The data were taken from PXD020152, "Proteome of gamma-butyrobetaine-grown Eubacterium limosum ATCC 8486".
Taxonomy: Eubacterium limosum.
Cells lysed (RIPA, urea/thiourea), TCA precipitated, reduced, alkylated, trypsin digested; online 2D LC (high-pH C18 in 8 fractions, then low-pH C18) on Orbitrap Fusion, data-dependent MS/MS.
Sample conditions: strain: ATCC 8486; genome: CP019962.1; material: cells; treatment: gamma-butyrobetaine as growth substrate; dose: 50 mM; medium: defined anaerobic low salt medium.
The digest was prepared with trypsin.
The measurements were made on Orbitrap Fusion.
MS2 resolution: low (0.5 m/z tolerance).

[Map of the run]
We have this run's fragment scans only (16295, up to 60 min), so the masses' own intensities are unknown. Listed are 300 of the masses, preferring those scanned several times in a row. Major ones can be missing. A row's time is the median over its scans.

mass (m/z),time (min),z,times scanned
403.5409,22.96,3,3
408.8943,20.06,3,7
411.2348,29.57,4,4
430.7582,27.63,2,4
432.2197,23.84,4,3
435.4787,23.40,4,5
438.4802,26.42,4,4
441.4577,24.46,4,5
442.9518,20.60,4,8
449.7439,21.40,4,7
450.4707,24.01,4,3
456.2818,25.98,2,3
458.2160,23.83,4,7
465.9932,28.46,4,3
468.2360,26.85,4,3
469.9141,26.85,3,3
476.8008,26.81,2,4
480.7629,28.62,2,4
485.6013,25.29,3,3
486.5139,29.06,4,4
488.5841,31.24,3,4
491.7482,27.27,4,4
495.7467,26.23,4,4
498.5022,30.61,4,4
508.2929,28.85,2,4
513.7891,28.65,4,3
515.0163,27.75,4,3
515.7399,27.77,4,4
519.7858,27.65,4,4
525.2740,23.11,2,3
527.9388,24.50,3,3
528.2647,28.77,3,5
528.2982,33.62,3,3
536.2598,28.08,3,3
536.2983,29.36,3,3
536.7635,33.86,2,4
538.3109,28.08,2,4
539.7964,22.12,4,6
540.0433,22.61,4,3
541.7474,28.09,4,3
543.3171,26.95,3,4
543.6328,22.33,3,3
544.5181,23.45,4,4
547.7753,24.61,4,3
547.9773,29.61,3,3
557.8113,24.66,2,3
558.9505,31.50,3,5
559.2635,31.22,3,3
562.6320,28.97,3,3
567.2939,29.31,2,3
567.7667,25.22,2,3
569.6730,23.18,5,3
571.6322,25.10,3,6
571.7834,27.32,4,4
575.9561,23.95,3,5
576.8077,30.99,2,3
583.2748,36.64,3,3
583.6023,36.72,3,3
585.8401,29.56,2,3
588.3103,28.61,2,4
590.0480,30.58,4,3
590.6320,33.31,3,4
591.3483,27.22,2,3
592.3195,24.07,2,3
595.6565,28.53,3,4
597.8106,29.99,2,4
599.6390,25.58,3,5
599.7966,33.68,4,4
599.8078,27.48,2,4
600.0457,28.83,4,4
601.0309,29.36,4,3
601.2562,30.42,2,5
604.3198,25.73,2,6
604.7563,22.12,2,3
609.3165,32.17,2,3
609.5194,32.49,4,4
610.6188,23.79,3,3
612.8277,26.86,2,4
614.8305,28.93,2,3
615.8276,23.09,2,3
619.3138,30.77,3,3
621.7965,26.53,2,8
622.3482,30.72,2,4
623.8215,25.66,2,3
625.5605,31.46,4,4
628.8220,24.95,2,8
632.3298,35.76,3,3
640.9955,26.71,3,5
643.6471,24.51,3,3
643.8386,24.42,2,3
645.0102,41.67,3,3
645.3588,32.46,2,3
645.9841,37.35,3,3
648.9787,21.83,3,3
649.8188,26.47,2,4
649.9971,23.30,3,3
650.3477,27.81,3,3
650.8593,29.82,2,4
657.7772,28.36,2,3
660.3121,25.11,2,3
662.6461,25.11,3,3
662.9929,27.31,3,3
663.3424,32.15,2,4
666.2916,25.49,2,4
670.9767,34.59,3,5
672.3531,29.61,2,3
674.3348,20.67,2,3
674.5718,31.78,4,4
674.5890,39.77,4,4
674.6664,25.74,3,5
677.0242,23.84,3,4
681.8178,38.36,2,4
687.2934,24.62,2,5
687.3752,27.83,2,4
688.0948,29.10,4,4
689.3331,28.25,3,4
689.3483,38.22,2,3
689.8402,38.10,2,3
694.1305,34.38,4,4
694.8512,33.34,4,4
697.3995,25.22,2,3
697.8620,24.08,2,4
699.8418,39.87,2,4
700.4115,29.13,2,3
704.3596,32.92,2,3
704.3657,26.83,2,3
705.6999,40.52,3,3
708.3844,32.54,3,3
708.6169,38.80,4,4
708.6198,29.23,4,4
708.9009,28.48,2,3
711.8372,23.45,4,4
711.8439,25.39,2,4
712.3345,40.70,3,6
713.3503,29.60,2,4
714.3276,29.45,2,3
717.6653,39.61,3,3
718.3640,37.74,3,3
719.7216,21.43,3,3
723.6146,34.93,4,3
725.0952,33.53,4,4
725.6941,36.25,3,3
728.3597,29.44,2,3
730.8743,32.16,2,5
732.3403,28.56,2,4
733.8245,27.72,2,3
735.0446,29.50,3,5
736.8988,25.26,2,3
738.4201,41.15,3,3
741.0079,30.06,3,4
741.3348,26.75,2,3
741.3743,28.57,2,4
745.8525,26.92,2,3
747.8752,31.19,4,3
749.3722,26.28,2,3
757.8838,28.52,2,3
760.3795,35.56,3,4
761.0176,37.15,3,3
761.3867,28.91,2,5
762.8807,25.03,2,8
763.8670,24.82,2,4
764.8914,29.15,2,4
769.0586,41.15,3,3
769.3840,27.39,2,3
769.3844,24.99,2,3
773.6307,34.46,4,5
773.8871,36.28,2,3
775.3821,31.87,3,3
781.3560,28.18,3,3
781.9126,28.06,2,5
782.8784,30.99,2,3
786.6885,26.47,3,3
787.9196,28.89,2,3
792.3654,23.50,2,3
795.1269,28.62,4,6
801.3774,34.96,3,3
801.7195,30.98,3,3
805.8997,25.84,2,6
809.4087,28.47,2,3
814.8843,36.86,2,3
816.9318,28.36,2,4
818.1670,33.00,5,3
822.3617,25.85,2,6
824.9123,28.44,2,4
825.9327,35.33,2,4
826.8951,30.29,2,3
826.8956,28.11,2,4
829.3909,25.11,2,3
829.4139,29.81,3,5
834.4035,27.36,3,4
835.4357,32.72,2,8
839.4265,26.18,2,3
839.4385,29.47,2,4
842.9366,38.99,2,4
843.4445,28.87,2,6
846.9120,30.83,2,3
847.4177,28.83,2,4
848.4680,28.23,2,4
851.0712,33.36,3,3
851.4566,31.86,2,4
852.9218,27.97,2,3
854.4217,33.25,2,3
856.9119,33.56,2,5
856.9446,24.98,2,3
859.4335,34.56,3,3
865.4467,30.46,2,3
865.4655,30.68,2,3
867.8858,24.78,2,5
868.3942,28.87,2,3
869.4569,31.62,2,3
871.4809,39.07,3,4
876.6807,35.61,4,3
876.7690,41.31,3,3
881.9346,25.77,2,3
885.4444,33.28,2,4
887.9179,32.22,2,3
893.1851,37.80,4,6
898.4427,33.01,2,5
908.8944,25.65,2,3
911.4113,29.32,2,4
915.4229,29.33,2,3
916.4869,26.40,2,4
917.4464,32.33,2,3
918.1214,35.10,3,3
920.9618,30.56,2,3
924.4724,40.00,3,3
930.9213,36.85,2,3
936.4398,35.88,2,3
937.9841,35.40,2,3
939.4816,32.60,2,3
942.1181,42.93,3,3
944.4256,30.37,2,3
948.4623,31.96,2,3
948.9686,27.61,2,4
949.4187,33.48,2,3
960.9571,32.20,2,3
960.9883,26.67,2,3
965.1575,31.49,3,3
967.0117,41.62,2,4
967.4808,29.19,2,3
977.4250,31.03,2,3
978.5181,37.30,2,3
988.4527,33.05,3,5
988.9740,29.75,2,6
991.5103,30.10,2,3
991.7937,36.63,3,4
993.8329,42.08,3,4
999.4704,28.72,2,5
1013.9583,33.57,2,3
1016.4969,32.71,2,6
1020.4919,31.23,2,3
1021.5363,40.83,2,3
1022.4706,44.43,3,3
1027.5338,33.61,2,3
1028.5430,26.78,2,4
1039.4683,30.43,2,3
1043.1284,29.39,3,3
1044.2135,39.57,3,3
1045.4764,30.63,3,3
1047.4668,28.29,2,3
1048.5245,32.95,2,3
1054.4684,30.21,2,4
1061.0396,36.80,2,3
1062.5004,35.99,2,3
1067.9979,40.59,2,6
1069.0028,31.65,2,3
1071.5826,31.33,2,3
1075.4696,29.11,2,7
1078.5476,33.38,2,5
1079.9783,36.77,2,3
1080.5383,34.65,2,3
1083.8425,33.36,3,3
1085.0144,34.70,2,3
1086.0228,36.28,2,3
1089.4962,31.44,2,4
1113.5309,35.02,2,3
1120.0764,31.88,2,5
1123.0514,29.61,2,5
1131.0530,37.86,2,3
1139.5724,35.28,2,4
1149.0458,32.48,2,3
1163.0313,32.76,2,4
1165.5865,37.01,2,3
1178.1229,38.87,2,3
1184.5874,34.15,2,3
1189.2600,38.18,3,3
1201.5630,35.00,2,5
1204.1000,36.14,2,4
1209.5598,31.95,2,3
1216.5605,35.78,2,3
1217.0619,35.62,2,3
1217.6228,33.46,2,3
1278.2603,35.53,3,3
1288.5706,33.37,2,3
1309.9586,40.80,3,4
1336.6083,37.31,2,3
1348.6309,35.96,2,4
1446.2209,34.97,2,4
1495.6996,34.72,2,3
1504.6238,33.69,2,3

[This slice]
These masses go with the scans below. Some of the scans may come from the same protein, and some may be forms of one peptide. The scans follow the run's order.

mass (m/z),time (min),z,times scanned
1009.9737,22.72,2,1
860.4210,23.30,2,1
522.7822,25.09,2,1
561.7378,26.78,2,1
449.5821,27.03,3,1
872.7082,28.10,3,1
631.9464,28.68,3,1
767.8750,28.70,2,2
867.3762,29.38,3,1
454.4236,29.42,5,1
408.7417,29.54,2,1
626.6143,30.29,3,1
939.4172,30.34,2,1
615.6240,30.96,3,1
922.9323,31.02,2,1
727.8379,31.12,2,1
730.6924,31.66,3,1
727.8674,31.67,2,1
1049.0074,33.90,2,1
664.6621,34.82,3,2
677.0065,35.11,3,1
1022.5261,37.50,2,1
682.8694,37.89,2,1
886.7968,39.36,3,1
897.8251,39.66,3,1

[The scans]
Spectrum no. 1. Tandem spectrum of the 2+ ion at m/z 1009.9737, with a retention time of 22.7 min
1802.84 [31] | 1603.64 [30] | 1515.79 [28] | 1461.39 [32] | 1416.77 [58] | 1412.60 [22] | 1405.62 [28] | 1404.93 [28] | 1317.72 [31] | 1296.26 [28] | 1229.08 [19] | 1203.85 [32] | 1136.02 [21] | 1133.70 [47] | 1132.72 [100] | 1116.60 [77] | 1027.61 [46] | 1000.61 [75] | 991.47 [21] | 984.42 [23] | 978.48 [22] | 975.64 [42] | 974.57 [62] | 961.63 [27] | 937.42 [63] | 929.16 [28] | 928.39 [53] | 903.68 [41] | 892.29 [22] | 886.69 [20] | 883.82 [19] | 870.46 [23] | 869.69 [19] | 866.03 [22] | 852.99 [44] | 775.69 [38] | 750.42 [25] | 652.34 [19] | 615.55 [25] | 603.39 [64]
Annotated peaks: {"1132.72": "y12", "1116.60": "b12", "1000.61": "parent-H2O^2+", "603.39": "y6", "974.57": "y10 or b10", "1416.77": "b15", "1133.70": "y12 isotope", "1027.61": "b11-H2O", "852.99": "y18^2+", "903.68": "y9", "775.69": "y8", "1203.85": "y13", "1317.72": "y14", "1603.64": "y17", "1404.93": "y15", "1515.79": "y16-NH3", "615.55": "b6", "870.46": "b9-NH3", "886.69": "y9-NH3", "869.69": "b9-H2O"}
Putative IDs: {"DAQTAQSNASAAQTAADQAAK": "99%"}
Protein: Tail spike domain-containing protein (B2M23_11390, A0AAC9QYC9)

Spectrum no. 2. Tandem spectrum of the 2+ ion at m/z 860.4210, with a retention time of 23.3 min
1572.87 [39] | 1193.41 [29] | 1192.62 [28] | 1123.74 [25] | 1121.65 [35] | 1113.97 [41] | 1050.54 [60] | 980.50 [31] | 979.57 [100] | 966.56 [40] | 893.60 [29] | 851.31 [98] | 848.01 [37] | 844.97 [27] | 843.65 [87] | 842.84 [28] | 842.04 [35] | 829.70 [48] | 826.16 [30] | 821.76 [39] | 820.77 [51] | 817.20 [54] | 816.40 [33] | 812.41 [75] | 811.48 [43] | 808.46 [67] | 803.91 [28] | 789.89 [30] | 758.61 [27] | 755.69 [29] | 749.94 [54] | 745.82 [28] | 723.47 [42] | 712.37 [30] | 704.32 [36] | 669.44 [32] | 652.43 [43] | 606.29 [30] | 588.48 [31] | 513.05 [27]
Annotated peaks: {"979.57": "y10", "851.31": "parent-H2O^2+", "1050.54": "y11", "652.43": "b8-NH3", "1572.87": "b18", "1121.65": "y12", "669.44": "b8", "980.50": "y10 isotope", "606.29": "y6", "1192.62": "y13", "758.61": "y17-H2O^2+"}
Putative IDs: {"ANAAAQAAASAQSTADTAK via the M+1 peak": "90%"}
Protein: Tail spike domain-containing protein (B2M23_11390, A0AAC9QYC9)

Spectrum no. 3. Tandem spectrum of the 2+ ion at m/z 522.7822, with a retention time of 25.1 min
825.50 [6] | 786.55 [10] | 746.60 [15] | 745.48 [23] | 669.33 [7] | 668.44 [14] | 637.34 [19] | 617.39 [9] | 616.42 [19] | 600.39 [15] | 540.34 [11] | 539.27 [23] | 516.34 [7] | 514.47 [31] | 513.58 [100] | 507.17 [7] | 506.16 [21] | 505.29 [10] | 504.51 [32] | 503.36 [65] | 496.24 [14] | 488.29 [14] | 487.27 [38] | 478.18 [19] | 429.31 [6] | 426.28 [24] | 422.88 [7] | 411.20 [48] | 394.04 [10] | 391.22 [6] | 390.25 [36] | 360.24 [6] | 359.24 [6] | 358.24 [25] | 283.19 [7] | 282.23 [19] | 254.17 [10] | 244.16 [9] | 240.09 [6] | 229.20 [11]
Annotated peaks: {"513.58": "parent-H2O^2+", "503.36": "y4", "411.20": "b4-H2O", "390.25": "y3", "745.48": "y6", "282.23": "b3-H2O", "616.42": "y5", "637.34": "b6-H2O", "617.39": "y5 isotope", "422.88": "y7^2+", "429.31": "b4", "391.22": "y3 isotope"}
Putative IDs: {"EAVEILNEK": "99%"}
Protein: 2-oxoacid:ferredoxin oxidoreductase subunit alpha (B2M23_11700, A0AAC9QUZ5)

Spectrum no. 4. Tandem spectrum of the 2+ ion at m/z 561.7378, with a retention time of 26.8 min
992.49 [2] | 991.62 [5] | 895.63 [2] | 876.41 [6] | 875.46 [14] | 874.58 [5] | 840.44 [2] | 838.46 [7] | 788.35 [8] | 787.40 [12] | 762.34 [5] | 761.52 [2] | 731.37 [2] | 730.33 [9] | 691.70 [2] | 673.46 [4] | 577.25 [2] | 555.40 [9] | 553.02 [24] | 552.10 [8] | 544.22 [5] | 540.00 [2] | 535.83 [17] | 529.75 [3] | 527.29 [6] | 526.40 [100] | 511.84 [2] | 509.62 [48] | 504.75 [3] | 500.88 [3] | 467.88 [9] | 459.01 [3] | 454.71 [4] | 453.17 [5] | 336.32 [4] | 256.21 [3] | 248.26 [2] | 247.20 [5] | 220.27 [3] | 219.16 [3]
Annotated peaks: {"553.02": "parent-H2O^2+", "787.40": "y7", "467.88": "y8^2+", "730.33": "y6", "788.35": "y7 isotope", "991.62": "y9", "453.17": "y3", "336.32": "b3", "673.46": "y5", "731.37": "y6 isotope", "992.49": "y9 isotope"}
Putative IDs: {"MGFGGGYYDR": "99%"}
Protein: 5-formyltetrahydrofolate cyclo-ligase (B2M23_00235, A0AAC9QR72)

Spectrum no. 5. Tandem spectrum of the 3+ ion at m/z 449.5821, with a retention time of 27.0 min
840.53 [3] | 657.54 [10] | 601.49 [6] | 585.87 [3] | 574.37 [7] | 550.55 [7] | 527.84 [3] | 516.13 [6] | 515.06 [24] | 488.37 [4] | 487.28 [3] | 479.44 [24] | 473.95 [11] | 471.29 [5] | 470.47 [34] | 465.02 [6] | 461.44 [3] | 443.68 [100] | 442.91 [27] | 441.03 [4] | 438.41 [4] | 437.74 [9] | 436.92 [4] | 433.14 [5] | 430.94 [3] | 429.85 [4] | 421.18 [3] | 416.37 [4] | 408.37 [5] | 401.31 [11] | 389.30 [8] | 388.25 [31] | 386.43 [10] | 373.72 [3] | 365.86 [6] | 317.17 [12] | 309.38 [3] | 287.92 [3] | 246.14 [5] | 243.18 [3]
Annotated peaks: {"443.68": "parent-H2O^3+", "470.47": "b4-H2O", "473.95": "b8^2+", "401.31": "y3", "601.49": "b5", "416.37": "b7^2+", "488.37": "b4", "309.38": "y5^2+", "373.72": "y6^2+"}
Putative IDs: {"KVFLLETDPER": "98%"}
Protein: Enoyl reductase (ER) domain-containing protein (B2M23_15330, A0AAC9QWA1)

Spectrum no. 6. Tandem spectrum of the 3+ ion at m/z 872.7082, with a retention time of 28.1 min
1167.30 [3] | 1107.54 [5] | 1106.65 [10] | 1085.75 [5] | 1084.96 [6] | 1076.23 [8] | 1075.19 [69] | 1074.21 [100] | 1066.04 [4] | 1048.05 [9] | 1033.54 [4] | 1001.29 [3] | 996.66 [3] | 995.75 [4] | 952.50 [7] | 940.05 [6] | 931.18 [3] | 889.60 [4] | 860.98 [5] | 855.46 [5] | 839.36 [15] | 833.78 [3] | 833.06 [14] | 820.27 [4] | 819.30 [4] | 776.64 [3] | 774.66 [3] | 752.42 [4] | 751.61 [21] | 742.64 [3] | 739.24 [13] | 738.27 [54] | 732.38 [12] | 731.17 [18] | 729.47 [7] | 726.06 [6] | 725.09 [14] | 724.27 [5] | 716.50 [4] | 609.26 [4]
Annotated peaks: {"738.27": "y6", "751.61": "b14^2+", "839.36": "y7", "833.06": "b15^2+", "739.24": "y6 isotope", "1048.05": "b19^2+", "952.50": "y8", "940.05": "b17^2+", "889.60": "b16^2+", "609.26": "y5", "1066.04": "y18^2+"}
Putative IDs: {"AIVTTDSDEHDEMGYITESAEM[Oxidation]R": "90%"}
Protein: 2-oxoacid:ferredoxin oxidoreductase subunit alpha (B2M23_11700, A0AAC9QUZ5)

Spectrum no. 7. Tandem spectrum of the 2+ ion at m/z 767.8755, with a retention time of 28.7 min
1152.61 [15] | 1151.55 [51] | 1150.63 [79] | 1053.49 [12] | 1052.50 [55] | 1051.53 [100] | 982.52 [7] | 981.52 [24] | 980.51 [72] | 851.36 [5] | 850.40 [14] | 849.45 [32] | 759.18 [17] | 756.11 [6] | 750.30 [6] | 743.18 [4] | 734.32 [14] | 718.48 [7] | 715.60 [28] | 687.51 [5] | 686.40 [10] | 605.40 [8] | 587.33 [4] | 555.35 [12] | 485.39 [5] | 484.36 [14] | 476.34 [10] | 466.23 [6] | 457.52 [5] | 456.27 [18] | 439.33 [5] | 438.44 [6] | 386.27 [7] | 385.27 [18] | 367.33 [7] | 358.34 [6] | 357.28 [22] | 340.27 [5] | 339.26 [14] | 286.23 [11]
Annotated peaks: {"1051.53": "y9", "1150.63": "y10", "980.51": "y8", "1052.50": "y9 isotope", "1151.55": "y10 isotope", "849.45": "y7", "981.52": "y8 isotope", "357.28": "a4 or y3-H2O", "456.27": "a5", "385.27": "b4", "759.18": "parent-H2O^2+", "850.40": "y7 isotope", "484.36": "b5", "734.32": "y6", "555.35": "b6", "686.40": "b7", "476.34": "y4", "605.40": "y5", "367.33": "b4-H2O", "718.48": "y13^2+", "466.23": "b5-H2O", "485.39": "b5 isotope", "687.51": "b7 isotope", "587.33": "y5-H2O"}
Putative IDs: {"VN[Deamidated]GIVAMDEETISR": "95%"}
Protein: 2-oxoacid:ferredoxin oxidoreductase subunit alpha (B2M23_11700, A0AAC9QUZ5)

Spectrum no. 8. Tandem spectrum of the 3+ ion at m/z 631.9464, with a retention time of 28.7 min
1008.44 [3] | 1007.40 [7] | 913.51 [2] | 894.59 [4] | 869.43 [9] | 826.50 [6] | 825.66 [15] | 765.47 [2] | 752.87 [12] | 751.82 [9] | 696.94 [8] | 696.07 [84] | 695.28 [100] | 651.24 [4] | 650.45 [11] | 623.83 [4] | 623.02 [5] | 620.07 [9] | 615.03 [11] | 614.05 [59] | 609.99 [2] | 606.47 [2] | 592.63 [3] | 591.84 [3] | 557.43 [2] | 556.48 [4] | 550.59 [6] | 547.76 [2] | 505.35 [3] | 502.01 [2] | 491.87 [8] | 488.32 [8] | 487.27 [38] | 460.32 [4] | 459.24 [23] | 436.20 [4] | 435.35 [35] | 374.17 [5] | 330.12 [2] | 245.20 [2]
Annotated peaks: {"695.28": "y11^2+", "614.05": "y10^2+", "487.27": "b4-H2O", "435.35": "y7^2+", "825.66": "y13^2+", "650.45": "b5-H2O", "751.82": "y12^2+", "869.43": "y7", "491.87": "y8^2+", "488.32": "b4-H2O isotope", "1007.40": "b8-H2O", "374.17": "b3-H2O", "556.48": "y9^2+", "1008.44": "b8-H2O isotope", "505.35": "b4"}
Putative IDs: {"EDFIYDEIPM[Oxidation]EPHDK": "99%"}
Protein: 5-formyltetrahydrofolate cyclo-ligase (B2M23_00235, A0AAC9QR72)

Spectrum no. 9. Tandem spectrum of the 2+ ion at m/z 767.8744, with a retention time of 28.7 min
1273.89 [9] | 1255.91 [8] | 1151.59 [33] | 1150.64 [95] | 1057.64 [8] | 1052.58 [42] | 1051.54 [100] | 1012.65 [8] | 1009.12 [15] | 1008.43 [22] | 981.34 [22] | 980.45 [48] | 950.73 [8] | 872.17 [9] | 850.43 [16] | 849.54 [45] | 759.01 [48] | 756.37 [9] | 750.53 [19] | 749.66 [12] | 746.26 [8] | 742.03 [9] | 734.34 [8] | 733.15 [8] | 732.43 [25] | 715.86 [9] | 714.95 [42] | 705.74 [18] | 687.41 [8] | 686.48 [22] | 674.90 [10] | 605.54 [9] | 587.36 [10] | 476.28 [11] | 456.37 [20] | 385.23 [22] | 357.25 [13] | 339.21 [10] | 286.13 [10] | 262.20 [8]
The same precursor as scan 7 and at about the same time. The peaks in common include that scan's b4, b7, y4, y5, y7, y8, y9 and y10.
Annotated peaks: {"1051.54": "y9", "1150.64": "y10", "980.45": "y8", "759.01": "parent-H2O^2+", "849.54": "y7", "1052.58": "y9 isotope", "1151.59": "y10 isotope", "686.48": "b7", "981.34": "y8 isotope", "385.23": "b4", "456.37": "a5", "850.43": "y7 isotope", "357.25": "a4 or y3-H2O", "476.28": "y4", "587.36": "y5-H2O", "605.54": "y5", "1273.89": "b12", "687.41": "b7 isotope", "1255.91": "b12-H2O", "262.20": "y2"}
Putative IDs: {"VN[Deamidated]GIVAMDEETISR": "95%"}
Protein: 2-oxoacid:ferredoxin oxidoreductase subunit alpha (B2M23_11700, A0AAC9QUZ5)

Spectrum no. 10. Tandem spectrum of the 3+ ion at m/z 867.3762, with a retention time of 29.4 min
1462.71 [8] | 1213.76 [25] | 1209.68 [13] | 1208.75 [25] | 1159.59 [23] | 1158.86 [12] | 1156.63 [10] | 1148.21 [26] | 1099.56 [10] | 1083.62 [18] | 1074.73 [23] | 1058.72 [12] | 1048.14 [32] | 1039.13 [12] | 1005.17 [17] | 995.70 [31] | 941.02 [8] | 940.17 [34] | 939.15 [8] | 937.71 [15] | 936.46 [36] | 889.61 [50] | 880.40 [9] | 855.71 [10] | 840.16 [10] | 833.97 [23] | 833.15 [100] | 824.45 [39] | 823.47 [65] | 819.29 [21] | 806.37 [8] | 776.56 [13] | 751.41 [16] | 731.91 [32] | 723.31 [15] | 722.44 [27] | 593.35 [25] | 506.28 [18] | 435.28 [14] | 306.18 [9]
Relative to scan 6, the neutral mass is about 16.00 Da lighter. Recurring here: scan 6's b14^2+, b15^2+, b16^2+, b17^2+ and b19^2+. Moved by the same mass: scan 6's y5 to 593.35, y6 to 722.44, y7 to 823.47, y8 to 936.46.
Annotated peaks: {"833.15": "b15^2+", "823.47": "y7", "889.61": "b16^2+", "824.45": "y7 isotope", "936.46": "y8", "940.17": "b17^2+", "1048.14": "b19^2+", "995.70": "b18-H2O^2+", "722.44": "y6", "1148.21": "b21^2+", "1208.75": "y21^2+", "1213.76": "b22^2+", "593.35": "y5", "1074.73": "b20-H2O^2+", "1083.62": "b20^2+", "506.28": "y4", "751.41": "b14^2+", "723.31": "y6 isotope", "435.28": "y3", "1158.86": "y20^2+", "1039.13": "b19-H2O^2+", "1099.56": "y9", "1156.63": "y10", "306.18": "y2", "880.40": "b16-H2O^2+", "806.37": "y7-NH3 or y21^3+"}
Putative IDs: {"AIVTTDSDEHDEMGYITESAEMR": "99%"}
Protein: 2-oxoacid:ferredoxin oxidoreductase subunit alpha (B2M23_11700, A0AAC9QUZ5)

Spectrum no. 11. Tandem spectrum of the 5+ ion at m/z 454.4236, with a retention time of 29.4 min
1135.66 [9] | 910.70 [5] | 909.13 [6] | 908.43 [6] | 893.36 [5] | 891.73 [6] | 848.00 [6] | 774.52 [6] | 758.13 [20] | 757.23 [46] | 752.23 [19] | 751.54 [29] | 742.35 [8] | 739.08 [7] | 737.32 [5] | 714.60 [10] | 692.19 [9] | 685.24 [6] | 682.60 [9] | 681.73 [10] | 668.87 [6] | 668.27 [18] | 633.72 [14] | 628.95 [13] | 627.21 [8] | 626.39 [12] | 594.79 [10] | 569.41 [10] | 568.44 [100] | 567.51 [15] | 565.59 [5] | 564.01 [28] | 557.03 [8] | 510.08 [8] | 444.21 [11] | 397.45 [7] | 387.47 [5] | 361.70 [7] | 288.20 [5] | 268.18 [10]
Annotated peaks: nothing assigned
Putative IDs: no confident match

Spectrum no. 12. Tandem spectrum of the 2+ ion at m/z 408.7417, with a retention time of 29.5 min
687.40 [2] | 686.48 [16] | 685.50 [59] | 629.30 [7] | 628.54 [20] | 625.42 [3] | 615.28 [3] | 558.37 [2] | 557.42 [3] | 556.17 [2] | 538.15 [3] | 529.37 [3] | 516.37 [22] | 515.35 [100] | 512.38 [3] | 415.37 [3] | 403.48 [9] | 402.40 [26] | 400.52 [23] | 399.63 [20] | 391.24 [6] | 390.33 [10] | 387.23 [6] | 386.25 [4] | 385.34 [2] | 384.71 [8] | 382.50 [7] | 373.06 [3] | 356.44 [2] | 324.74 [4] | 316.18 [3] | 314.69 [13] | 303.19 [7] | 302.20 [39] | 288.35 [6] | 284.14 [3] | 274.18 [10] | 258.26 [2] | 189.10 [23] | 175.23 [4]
Annotated peaks: {"515.35": "y4", "685.50": "y6", "302.20": "b3", "402.40": "y3", "189.10": "b2", "516.37": "y4 isotope", "399.63": "parent-H2O^2+", "628.54": "y5", "686.48": "y6 isotope", "314.69": "y5^2+", "274.18": "a3", "403.48": "y3 isotope", "288.35": "y2", "175.23": "y1", "415.37": "b4", "284.14": "b3-H2O", "529.37": "b5", "625.42": "b6-NH3", "512.38": "b5-NH3", "258.26": "y4^2+", "385.34": "y3-NH3"}
Putative IDs: {"MGILNLR": "99%"}
Protein: Enoyl reductase (ER) domain-containing protein (B2M23_15330, A0AAC9QWA1)

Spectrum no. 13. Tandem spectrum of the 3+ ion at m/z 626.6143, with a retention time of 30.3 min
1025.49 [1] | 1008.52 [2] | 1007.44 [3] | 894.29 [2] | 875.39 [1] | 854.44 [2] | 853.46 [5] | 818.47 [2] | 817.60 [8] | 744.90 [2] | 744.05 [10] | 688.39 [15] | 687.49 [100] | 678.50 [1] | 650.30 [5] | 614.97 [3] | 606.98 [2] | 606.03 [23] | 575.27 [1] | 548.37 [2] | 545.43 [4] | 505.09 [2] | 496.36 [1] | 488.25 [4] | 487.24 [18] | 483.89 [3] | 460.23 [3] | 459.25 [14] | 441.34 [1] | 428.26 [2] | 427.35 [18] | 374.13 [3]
Relative to scan 8, this peptide measures about 16.00 Da lighter. Shifted by that mass, divided by the ion's charge: scan 8's y7 to 853.46, y7^2+ to 427.35, y8^2+ to 483.89, y10^2+ to 606.03, y11^2+ to 687.49.
Annotated peaks: {"687.49": "y11^2+", "606.03": "y10^2+", "427.35": "y7^2+", "487.24": "b4-H2O", "744.05": "y12^2+", "817.60": "y13^2+", "650.30": "b5-H2O", "853.46": "y7", "545.43": "y13^3+", "488.25": "b4-H2O isotope", "1007.44": "b8-H2O", "483.89": "y8^2+", "374.13": "b3-H2O", "854.44": "y7 isotope", "1008.52": "b8-H2O isotope", "1025.49": "b8"}
Putative IDs: {"EDFIYDEIPMEPHDK": "99%"}
Protein: 5-formyltetrahydrofolate cyclo-ligase (B2M23_00235, A0AAC9QR72)

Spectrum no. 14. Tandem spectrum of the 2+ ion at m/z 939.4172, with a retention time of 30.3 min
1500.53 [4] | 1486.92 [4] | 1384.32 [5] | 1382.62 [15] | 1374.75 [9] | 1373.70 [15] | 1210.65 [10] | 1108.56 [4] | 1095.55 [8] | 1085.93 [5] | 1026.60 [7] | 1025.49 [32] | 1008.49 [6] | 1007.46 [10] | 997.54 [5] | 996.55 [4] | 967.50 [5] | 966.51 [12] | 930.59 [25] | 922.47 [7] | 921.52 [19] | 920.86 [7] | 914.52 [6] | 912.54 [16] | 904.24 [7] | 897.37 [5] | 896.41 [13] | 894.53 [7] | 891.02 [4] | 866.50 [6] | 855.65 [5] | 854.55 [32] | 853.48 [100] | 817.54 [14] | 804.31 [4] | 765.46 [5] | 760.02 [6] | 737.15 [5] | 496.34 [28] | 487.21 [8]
The same neutral mass as scan 13, in a different charge state and at about the same time. The peaks in common include scan 13's b8, y7 and y13^2+.
Annotated peaks: {"853.48": "y7", "854.55": "y7 isotope", "1025.49": "b8", "496.34": "y4", "930.59": "parent-H2O^2+", "912.54": "b7", "1373.70": "y11", "1382.62": "b11", "817.54": "y13^2+", "966.51": "y8", "1210.65": "y10", "1007.46": "b8-H2O", "1374.75": "y11 isotope", "487.21": "b4-H2O", "1095.55": "y9", "894.53": "b7-H2O", "1026.60": "b8 isotope", "1008.49": "b8-H2O isotope", "997.54": "a8", "765.46": "b6-H2O", "967.50": "y8 isotope"}
Putative IDs: {"EDFIYDEIPMEPHDK": "99%"}
Protein: 5-formyltetrahydrofolate cyclo-ligase (B2M23_00235, A0AAC9QR72)

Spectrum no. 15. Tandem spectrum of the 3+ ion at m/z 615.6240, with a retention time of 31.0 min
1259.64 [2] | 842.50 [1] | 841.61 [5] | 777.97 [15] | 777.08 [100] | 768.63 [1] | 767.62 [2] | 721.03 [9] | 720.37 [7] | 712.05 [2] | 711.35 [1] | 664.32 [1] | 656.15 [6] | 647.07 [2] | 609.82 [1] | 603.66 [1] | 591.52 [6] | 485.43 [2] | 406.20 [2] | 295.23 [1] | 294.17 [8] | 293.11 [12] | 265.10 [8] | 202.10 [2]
Annotated peaks: {"777.08": "y13^2+", "293.11": "b2", "265.10": "a2", "720.37": "y12^2+", "656.15": "y11^2+", "591.52": "y10^2+", "406.20": "b3", "664.32": "b5"}
Putative IDs: {"YELEEPDFLGDKDFK": "99%"}
Protein: 2-oxoacid:ferredoxin oxidoreductase subunit alpha (B2M23_11700, A0AAC9QUZ5)

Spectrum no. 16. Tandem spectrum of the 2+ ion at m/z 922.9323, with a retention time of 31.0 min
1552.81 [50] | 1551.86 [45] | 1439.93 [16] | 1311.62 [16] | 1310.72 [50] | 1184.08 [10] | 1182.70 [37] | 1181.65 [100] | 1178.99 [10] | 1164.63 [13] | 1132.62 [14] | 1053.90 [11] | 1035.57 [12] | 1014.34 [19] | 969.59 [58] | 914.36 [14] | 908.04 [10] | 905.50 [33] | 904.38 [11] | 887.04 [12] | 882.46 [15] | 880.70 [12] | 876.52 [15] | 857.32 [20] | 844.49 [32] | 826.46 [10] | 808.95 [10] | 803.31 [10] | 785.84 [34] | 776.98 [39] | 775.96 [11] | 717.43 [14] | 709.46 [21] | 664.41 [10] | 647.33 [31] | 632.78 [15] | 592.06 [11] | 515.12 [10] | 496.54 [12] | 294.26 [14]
Annotated peaks: {"1181.65": "y10", "969.59": "y8", "1552.81": "y13", "1310.72": "y11", "1551.86": "b13", "776.98": "y13^2+", "1182.70": "y10 isotope", "709.46": "y6", "1311.62": "y11 isotope", "1439.93": "y12", "876.52": "b7", "294.26": "y2", "1164.63": "y10-NH3", "664.41": "b5"}
Putative IDs: {"YELEEPDFLGDKDFK": "99%"}
Protein: 2-oxoacid:ferredoxin oxidoreductase subunit alpha (B2M23_11700, A0AAC9QUZ5)

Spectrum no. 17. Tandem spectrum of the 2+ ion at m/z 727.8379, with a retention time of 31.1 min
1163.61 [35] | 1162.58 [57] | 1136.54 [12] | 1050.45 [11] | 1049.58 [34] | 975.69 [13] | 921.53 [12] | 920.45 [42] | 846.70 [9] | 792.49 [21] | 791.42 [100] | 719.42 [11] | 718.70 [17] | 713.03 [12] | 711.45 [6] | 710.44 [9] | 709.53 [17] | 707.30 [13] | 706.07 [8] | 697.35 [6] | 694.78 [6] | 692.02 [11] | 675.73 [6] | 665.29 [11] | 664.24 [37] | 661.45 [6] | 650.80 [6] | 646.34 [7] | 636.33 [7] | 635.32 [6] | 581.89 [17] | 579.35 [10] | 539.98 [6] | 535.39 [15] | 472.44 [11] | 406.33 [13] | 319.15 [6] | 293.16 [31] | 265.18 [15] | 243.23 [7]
Relative to scan 16, the neutral mass is about 390.19 Da lighter. The peaks in common include that scan's b5. Moved by the same mass: that scan's y6 to 319.15 (y3 here), y8 to 579.35 (y5 here), y10 to 791.42 (y7 here), y11 to 920.45 (y8 here), y12 to 1049.58 (y9 here).
Annotated peaks: {"791.42": "y7", "1162.58": "y10", "920.45": "y8", "664.24": "b5", "1163.61": "y10 isotope", "1049.58": "y9", "293.16": "b2", "792.49": "y7 isotope", "718.70": "parent-H2O^2+", "581.89": "y10^2+", "265.18": "a2", "535.39": "b4", "406.33": "b3", "1136.54": "b9", "921.53": "y8 isotope", "1050.45": "y9 isotope", "665.29": "b5 isotope", "579.35": "y5", "636.33": "a5", "319.15": "y3"}
Putative IDs: {"YELEEPDFLGDK": "99%"}
Protein: 2-oxoacid:ferredoxin oxidoreductase subunit alpha (B2M23_11700, A0AAC9QUZ5)

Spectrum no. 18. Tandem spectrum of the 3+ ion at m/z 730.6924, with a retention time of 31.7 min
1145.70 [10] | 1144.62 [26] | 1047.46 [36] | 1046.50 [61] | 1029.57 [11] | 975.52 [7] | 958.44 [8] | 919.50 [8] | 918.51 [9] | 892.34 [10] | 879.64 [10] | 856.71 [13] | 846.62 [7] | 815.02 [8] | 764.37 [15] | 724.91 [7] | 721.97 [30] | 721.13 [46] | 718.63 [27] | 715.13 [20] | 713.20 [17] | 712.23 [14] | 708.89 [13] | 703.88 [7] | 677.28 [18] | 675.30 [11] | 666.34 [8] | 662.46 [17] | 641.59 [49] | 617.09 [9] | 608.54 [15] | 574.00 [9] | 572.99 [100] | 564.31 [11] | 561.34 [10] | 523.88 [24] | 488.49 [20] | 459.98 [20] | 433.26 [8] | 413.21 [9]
Annotated peaks: {"715.13": "b14^2+", "662.46": "y6", "856.71": "b17-H2O^2+", "1029.57": "b10", "561.34": "y5", "815.02": "b16^2+", "958.44": "b9"}
Putative IDs: {"VDATEEEIAAAQEAVTTAQNK via the M+1 peak": "90%"}
Protein: Tail spike domain-containing protein (B2M23_11390, A0AAC9QYC9)

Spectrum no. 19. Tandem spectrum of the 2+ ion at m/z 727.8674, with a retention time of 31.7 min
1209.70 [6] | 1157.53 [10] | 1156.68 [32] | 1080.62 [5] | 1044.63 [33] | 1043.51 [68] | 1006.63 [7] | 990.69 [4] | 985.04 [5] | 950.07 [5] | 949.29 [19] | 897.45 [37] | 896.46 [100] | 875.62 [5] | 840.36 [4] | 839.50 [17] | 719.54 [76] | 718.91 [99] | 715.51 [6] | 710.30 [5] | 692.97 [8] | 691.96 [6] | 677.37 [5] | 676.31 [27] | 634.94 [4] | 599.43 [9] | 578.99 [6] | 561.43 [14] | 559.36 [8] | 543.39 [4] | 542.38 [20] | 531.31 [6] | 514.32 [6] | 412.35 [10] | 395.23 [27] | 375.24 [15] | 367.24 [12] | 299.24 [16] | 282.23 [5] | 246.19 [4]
Annotated peaks: {"896.46": "y8", "718.91": "parent-H2O^2+", "1043.51": "y9", "897.45": "y8 isotope", "1044.63": "y9 isotope", "1156.68": "y10", "676.31": "y6", "395.23": "b4-NH3", "542.38": "b5-NH3", "839.50": "y7", "299.24": "b3", "375.24": "y3", "561.43": "y5", "1157.53": "y10 isotope", "412.35": "b4", "599.43": "b6-NH3", "559.36": "b5", "531.31": "a5", "578.99": "y10^2+", "1209.70": "b11", "677.37": "y6 isotope", "282.23": "b3-NH3", "1080.62": "b10", "246.19": "y2", "840.36": "y7 isotope"}
Putative IDs: {"QGLLFGYDSVEAR": "99%"}
Protein: 2-oxoacid:ferredoxin oxidoreductase subunit alpha (B2M23_11700, A0AAC9QUZ5)

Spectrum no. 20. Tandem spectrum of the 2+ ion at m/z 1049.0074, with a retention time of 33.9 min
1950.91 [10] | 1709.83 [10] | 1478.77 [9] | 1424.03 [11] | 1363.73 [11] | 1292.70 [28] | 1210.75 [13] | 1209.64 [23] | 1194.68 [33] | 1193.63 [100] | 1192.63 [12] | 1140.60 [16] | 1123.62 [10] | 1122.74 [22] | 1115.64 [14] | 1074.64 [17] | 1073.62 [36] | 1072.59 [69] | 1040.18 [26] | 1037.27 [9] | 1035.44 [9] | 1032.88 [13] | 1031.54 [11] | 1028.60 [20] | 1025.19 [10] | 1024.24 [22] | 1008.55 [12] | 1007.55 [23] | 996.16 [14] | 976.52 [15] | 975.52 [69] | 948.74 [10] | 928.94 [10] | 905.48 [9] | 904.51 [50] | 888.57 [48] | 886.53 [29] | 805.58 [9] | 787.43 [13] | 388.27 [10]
Annotated peaks: {"1193.63": "y12", "975.52": "y10", "904.51": "b9", "888.57": "y9", "1194.68": "y12 isotope", "886.53": "b9-H2O", "1292.70": "y13", "1040.18": "parent-H2O^2+", "1209.64": "b12", "1122.74": "b11", "1028.60": "y11-H2O", "976.52": "y10 isotope", "1210.75": "b12 isotope", "787.43": "b8-H2O", "1363.73": "y14", "1709.83": "b17", "1123.62": "b11 isotope", "388.27": "y4", "1950.91": "b20", "1478.77": "y15", "805.58": "b8", "905.48": "b9 isotope"}
Putative IDs: {"AETLGFDAVFASGQDAEGAIK": "90%"}
Protein: Enoyl reductase (ER) domain-containing protein (B2M23_15330, A0AAC9QWA1)

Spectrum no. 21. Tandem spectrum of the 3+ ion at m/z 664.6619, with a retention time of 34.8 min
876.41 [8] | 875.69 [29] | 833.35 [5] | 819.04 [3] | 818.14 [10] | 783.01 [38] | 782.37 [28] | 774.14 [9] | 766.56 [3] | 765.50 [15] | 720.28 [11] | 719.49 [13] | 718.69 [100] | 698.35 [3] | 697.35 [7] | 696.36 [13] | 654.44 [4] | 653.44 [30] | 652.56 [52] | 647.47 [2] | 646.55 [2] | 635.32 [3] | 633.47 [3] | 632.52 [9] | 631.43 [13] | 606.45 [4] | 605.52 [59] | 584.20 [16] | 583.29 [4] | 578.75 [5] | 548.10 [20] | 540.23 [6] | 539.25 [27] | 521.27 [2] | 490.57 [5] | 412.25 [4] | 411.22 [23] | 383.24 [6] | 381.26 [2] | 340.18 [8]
Annotated peaks: {"718.69": "y12^2+", "605.52": "y10^2+", "875.69": "y15^2+", "782.37": "y13^2+", "411.22": "b4-H2O", "548.10": "y9^2+", "584.20": "y15^3+", "765.50": "b7-H2O", "696.36": "b12-H2O^2+", "818.14": "y14^2+", "340.18": "b3-H2O", "833.35": "y7", "412.25": "b4-H2O isotope", "583.29": "y5", "766.56": "b7-H2O isotope", "381.26": "y3"}
Putative IDs: {"EIDAQIIDNFIHSDAYK": "99%"}
Protein: 5-formyltetrahydrofolate cyclo-ligase (B2M23_00235, A0AAC9QR72)

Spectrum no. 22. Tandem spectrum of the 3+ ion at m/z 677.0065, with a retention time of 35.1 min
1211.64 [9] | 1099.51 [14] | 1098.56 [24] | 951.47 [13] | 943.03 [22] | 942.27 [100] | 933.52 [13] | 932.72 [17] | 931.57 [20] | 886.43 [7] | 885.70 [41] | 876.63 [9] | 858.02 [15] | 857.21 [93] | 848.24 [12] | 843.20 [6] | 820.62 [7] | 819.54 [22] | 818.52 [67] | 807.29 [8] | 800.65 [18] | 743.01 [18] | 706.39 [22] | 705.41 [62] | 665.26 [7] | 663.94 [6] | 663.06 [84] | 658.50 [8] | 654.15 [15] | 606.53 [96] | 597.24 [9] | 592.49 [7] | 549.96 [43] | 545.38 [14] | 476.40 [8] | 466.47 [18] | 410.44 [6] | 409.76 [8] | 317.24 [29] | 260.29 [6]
Annotated peaks: {"942.27": "b17^2+", "606.53": "b11^2+", "857.21": "b15^2+", "663.06": "b12^2+", "818.52": "y7", "705.41": "y6", "549.96": "b10^2+", "885.70": "b16^2+", "317.24": "y3", "1098.56": "b10", "819.54": "y7 isotope", "706.39": "y6 isotope", "931.57": "y8", "743.01": "b13^2+", "466.47": "y8^2+", "800.65": "b14^2+", "654.15": "b12-H2O^2+ or y12^2+", "545.38": "y5", "1099.51": "b10 isotope", "951.47": "b9", "876.63": "b16-H2O^2+", "1211.64": "b11", "597.24": "y11^2+ or b11-H2O^2+", "409.76": "y7^2+", "476.40": "b9^2+", "260.29": "y2"}
Putative IDs: {"HQDELVDGGFILC[Carbamidomethyl]DIGLK": "99%"}
Protein: 2-oxoacid:ferredoxin oxidoreductase subunit alpha (B2M23_11700, A0AAC9QUZ5)

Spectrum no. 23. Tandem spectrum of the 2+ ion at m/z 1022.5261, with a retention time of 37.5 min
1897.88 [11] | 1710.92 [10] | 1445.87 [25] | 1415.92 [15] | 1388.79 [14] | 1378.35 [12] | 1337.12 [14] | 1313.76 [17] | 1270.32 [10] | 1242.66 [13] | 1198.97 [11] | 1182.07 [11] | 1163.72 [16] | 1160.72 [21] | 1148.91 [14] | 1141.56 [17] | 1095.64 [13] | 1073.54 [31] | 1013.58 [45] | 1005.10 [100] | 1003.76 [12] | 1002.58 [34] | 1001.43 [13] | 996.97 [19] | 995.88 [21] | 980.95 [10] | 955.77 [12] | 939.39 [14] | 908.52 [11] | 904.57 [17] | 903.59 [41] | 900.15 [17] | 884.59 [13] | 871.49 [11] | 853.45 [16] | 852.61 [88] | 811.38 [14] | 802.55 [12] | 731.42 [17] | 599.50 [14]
Annotated peaks: {"1013.58": "parent-H2O^2+", "903.59": "y8", "1002.58": "y9", "1073.54": "y10", "1445.87": "y14", "1160.72": "y11", "1141.56": "b12", "904.57": "y8 isotope", "731.42": "y6", "1313.76": "b14", "1388.79": "y13", "599.50": "b6 or y5-NH3", "1242.66": "b13", "884.59": "b9", "802.55": "y7", "1003.76": "y9 isotope", "1897.88": "b19"}
Putative IDs: {"ADVAEIGDLSAVTADIENLK": "90%"}
Protein: Tail spike domain-containing protein (B2M23_11390, A0AAC9QYC9)

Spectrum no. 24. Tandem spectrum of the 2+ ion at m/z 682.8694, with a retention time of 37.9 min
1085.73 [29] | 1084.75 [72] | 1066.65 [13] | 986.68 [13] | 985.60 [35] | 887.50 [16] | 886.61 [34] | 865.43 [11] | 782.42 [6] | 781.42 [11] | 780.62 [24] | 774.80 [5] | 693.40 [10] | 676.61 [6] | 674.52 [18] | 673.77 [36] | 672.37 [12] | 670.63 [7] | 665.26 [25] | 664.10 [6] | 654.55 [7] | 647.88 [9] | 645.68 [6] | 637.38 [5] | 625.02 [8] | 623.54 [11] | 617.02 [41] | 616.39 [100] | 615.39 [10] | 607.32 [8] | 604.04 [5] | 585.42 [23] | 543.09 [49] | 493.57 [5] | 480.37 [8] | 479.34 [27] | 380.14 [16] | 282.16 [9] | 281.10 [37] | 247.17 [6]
Annotated peaks: {"1084.75": "b10", "281.10": "y2", "673.77": "parent-H2O^2+", "985.60": "b9", "886.61": "b8", "1085.73": "b10 isotope", "479.34": "y4", "780.62": "y7", "585.42": "b5", "887.50": "b8 isotope", "380.14": "y3", "986.68": "b9 isotope", "1066.65": "b10-H2O", "672.37": "b6", "693.40": "y6", "480.37": "y4 isotope", "654.55": "b6-H2O"}
Putative IDs: {"QLETLSTIVVFD": "90%"}
Protein: Enoyl reductase (ER) domain-containing protein (B2M23_15330, A0AAC9QWA1)

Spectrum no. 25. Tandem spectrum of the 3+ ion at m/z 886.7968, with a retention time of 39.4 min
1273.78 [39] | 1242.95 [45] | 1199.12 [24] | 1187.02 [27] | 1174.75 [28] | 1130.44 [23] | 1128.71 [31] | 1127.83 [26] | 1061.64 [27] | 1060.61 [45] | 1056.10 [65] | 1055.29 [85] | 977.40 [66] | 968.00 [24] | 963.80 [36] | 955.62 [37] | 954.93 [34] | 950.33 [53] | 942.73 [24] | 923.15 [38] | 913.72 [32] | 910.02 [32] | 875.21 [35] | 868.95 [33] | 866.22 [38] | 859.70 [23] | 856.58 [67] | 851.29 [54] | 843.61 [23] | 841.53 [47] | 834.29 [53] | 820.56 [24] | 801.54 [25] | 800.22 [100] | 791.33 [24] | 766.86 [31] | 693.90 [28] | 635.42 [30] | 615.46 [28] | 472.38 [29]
Annotated peaks: {"800.22": "y15^2+", "856.58": "y16^2+", "834.29": "b8", "841.53": "y8", "1060.61": "b10", "1242.95": "b24^2+", "1273.78": "b12", "963.80": "y18^2+", "1128.71": "y11", "472.38": "y4", "1174.75": "b11", "1061.64": "b10 isotope", "1127.83": "y21^2+", "942.73": "y9"}
Putative IDs: {"GFAEQAETIINVEQN[Deamidated]ATGQLAALLR": "80%", "GFAEQAETIINVEQ[Deamidated]NATGQLAALLR": "10%"}
These differ only in where the modification sits.
Protein: 2-oxoacid:ferredoxin oxidoreductase subunit alpha (B2M23_11700, A0AAC9QUZ5)

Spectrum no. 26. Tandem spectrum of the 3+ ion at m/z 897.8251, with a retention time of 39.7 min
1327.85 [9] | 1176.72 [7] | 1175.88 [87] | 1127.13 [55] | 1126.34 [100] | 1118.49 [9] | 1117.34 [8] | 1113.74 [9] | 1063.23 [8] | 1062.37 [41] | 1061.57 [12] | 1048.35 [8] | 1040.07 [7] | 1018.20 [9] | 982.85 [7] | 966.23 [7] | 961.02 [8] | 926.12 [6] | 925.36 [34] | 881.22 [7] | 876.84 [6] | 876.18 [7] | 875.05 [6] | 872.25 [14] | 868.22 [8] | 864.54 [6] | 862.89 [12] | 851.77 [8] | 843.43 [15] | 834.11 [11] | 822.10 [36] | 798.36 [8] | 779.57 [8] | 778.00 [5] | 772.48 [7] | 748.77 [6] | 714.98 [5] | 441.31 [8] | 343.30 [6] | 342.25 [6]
Annotated peaks: nothing assigned
Putative IDs: unidentified

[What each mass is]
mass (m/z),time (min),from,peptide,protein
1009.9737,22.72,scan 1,DAQTAQSNASAAQTAADQAAK,Tail spike domain-containing protein (A0AAC9QYC9)
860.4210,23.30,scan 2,ANAAAQAAASAQSTADTAK via the M+1 peak,Tail spike domain-containing protein (A0AAC9QYC9)
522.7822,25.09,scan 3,EAVEILNEK,2-oxoacid:ferredoxin oxidoreductase subunit alpha (A0AAC9QUZ5)
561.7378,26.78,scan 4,MGFGGGYYDR,5-formyltetrahydrofolate cyclo-ligase (A0AAC9QR72)
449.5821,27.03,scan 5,KVFLLETDPER,Enoyl reductase (ER) domain-containing protein (A0AAC9QWA1)
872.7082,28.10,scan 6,AIVTTDSDEHDEMGYITESAEM[Oxidation]R,2-oxoacid:ferredoxin oxidoreductase subunit alpha (A0AAC9QUZ5)
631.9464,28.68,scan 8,EDFIYDEIPM[Oxidation]EPHDK,5-formyltetrahydrofolate cyclo-ligase (A0AAC9QR72)
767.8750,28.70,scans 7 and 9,VN[Deamidated]GIVAMDEETISR,2-oxoacid:ferredoxin oxidoreductase subunit alpha (A0AAC9QUZ5)
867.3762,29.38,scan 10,AIVTTDSDEHDEMGYITESAEMR,2-oxoacid:ferredoxin oxidoreductase subunit alpha (A0AAC9QUZ5)
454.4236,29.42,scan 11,not assigned,-
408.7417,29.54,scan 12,MGILNLR,Enoyl reductase (ER) domain-containing protein (A0AAC9QWA1)
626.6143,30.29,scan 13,EDFIYDEIPMEPHDK,5-formyltetrahydrofolate cyclo-ligase (A0AAC9QR72)
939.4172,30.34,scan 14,EDFIYDEIPMEPHDK,5-formyltetrahydrofolate cyclo-ligase (A0AAC9QR72)
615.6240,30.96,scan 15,YELEEPDFLGDKDFK,2-oxoacid:ferredoxin oxidoreductase subunit alpha (A0AAC9QUZ5)
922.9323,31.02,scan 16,YELEEPDFLGDKDFK,2-oxoacid:ferredoxin oxidoreductase subunit alpha (A0AAC9QUZ5)
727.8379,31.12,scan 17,YELEEPDFLGDK,2-oxoacid:ferredoxin oxidoreductase subunit alpha (A0AAC9QUZ5)
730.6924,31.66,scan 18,VDATEEEIAAAQEAVTTAQNK via the M+1 peak,Tail spike domain-containing protein (A0AAC9QYC9)
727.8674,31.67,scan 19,QGLLFGYDSVEAR,2-oxoacid:ferredoxin oxidoreductase subunit alpha (A0AAC9QUZ5)
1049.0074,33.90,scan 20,AETLGFDAVFASGQDAEGAIK,Enoyl reductase (ER) domain-containing protein (A0AAC9QWA1)
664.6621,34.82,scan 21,EIDAQIIDNFIHSDAYK,5-formyltetrahydrofolate cyclo-ligase (A0AAC9QR72)
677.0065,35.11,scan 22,HQDELVDGGFILC[Carbamidomethyl]DIGLK,2-oxoacid:ferredoxin oxidoreductase subunit alpha (A0AAC9QUZ5)
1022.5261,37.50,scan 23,ADVAEIGDLSAVTADIENLK,Tail spike domain-containing protein (A0AAC9QYC9)
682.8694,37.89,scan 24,QLETLSTIVVFD,Enoyl reductase (ER) domain-containing protein (A0AAC9QWA1)
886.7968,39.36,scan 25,GFAEQAETIINVEQN[Deamidated]ATGQLAALLR (site uncertain),2-oxoacid:ferredoxin oxidoreductase subunit alpha (A0AAC9QUZ5)
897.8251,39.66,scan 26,not assigned,-

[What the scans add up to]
- Scans 1, 2, 18 and 23: 4 peptides of Tail spike domain-containing protein (B2M23_11390, A0AAC9QYC9). These scans cover residues 614-633, 840-860 and 876-915 of its 1423 residues.
- Scans 3, 6, 7, 9, 10, 15, 16, 17, 19, 22 and 25: 8 peptides of 2-oxoacid:ferredoxin oxidoreductase subunit alpha (B2M23_11700, A0AAC9QUZ5). These scans cover residues 65-96, 157-169, 401-423, 439-453, 468-476 and 499-523 of its 557 residues.
- Scans 4, 8, 13, 14 and 21: 3 peptides of 5-formyltetrahydrofolate cyclo-ligase (B2M23_00235, A0AAC9QR72). These scans cover residues 21-37, 132-141 and 158-172 of its 187 residues.
- Scans 5, 12, 20 and 24: 4 peptides of Enoyl reductase (ER) domain-containing protein (B2M23_15330, A0AAC9QWA1). These scans cover residues 178-184, 193-203, 207-227 and 334-345 of its 345 residues.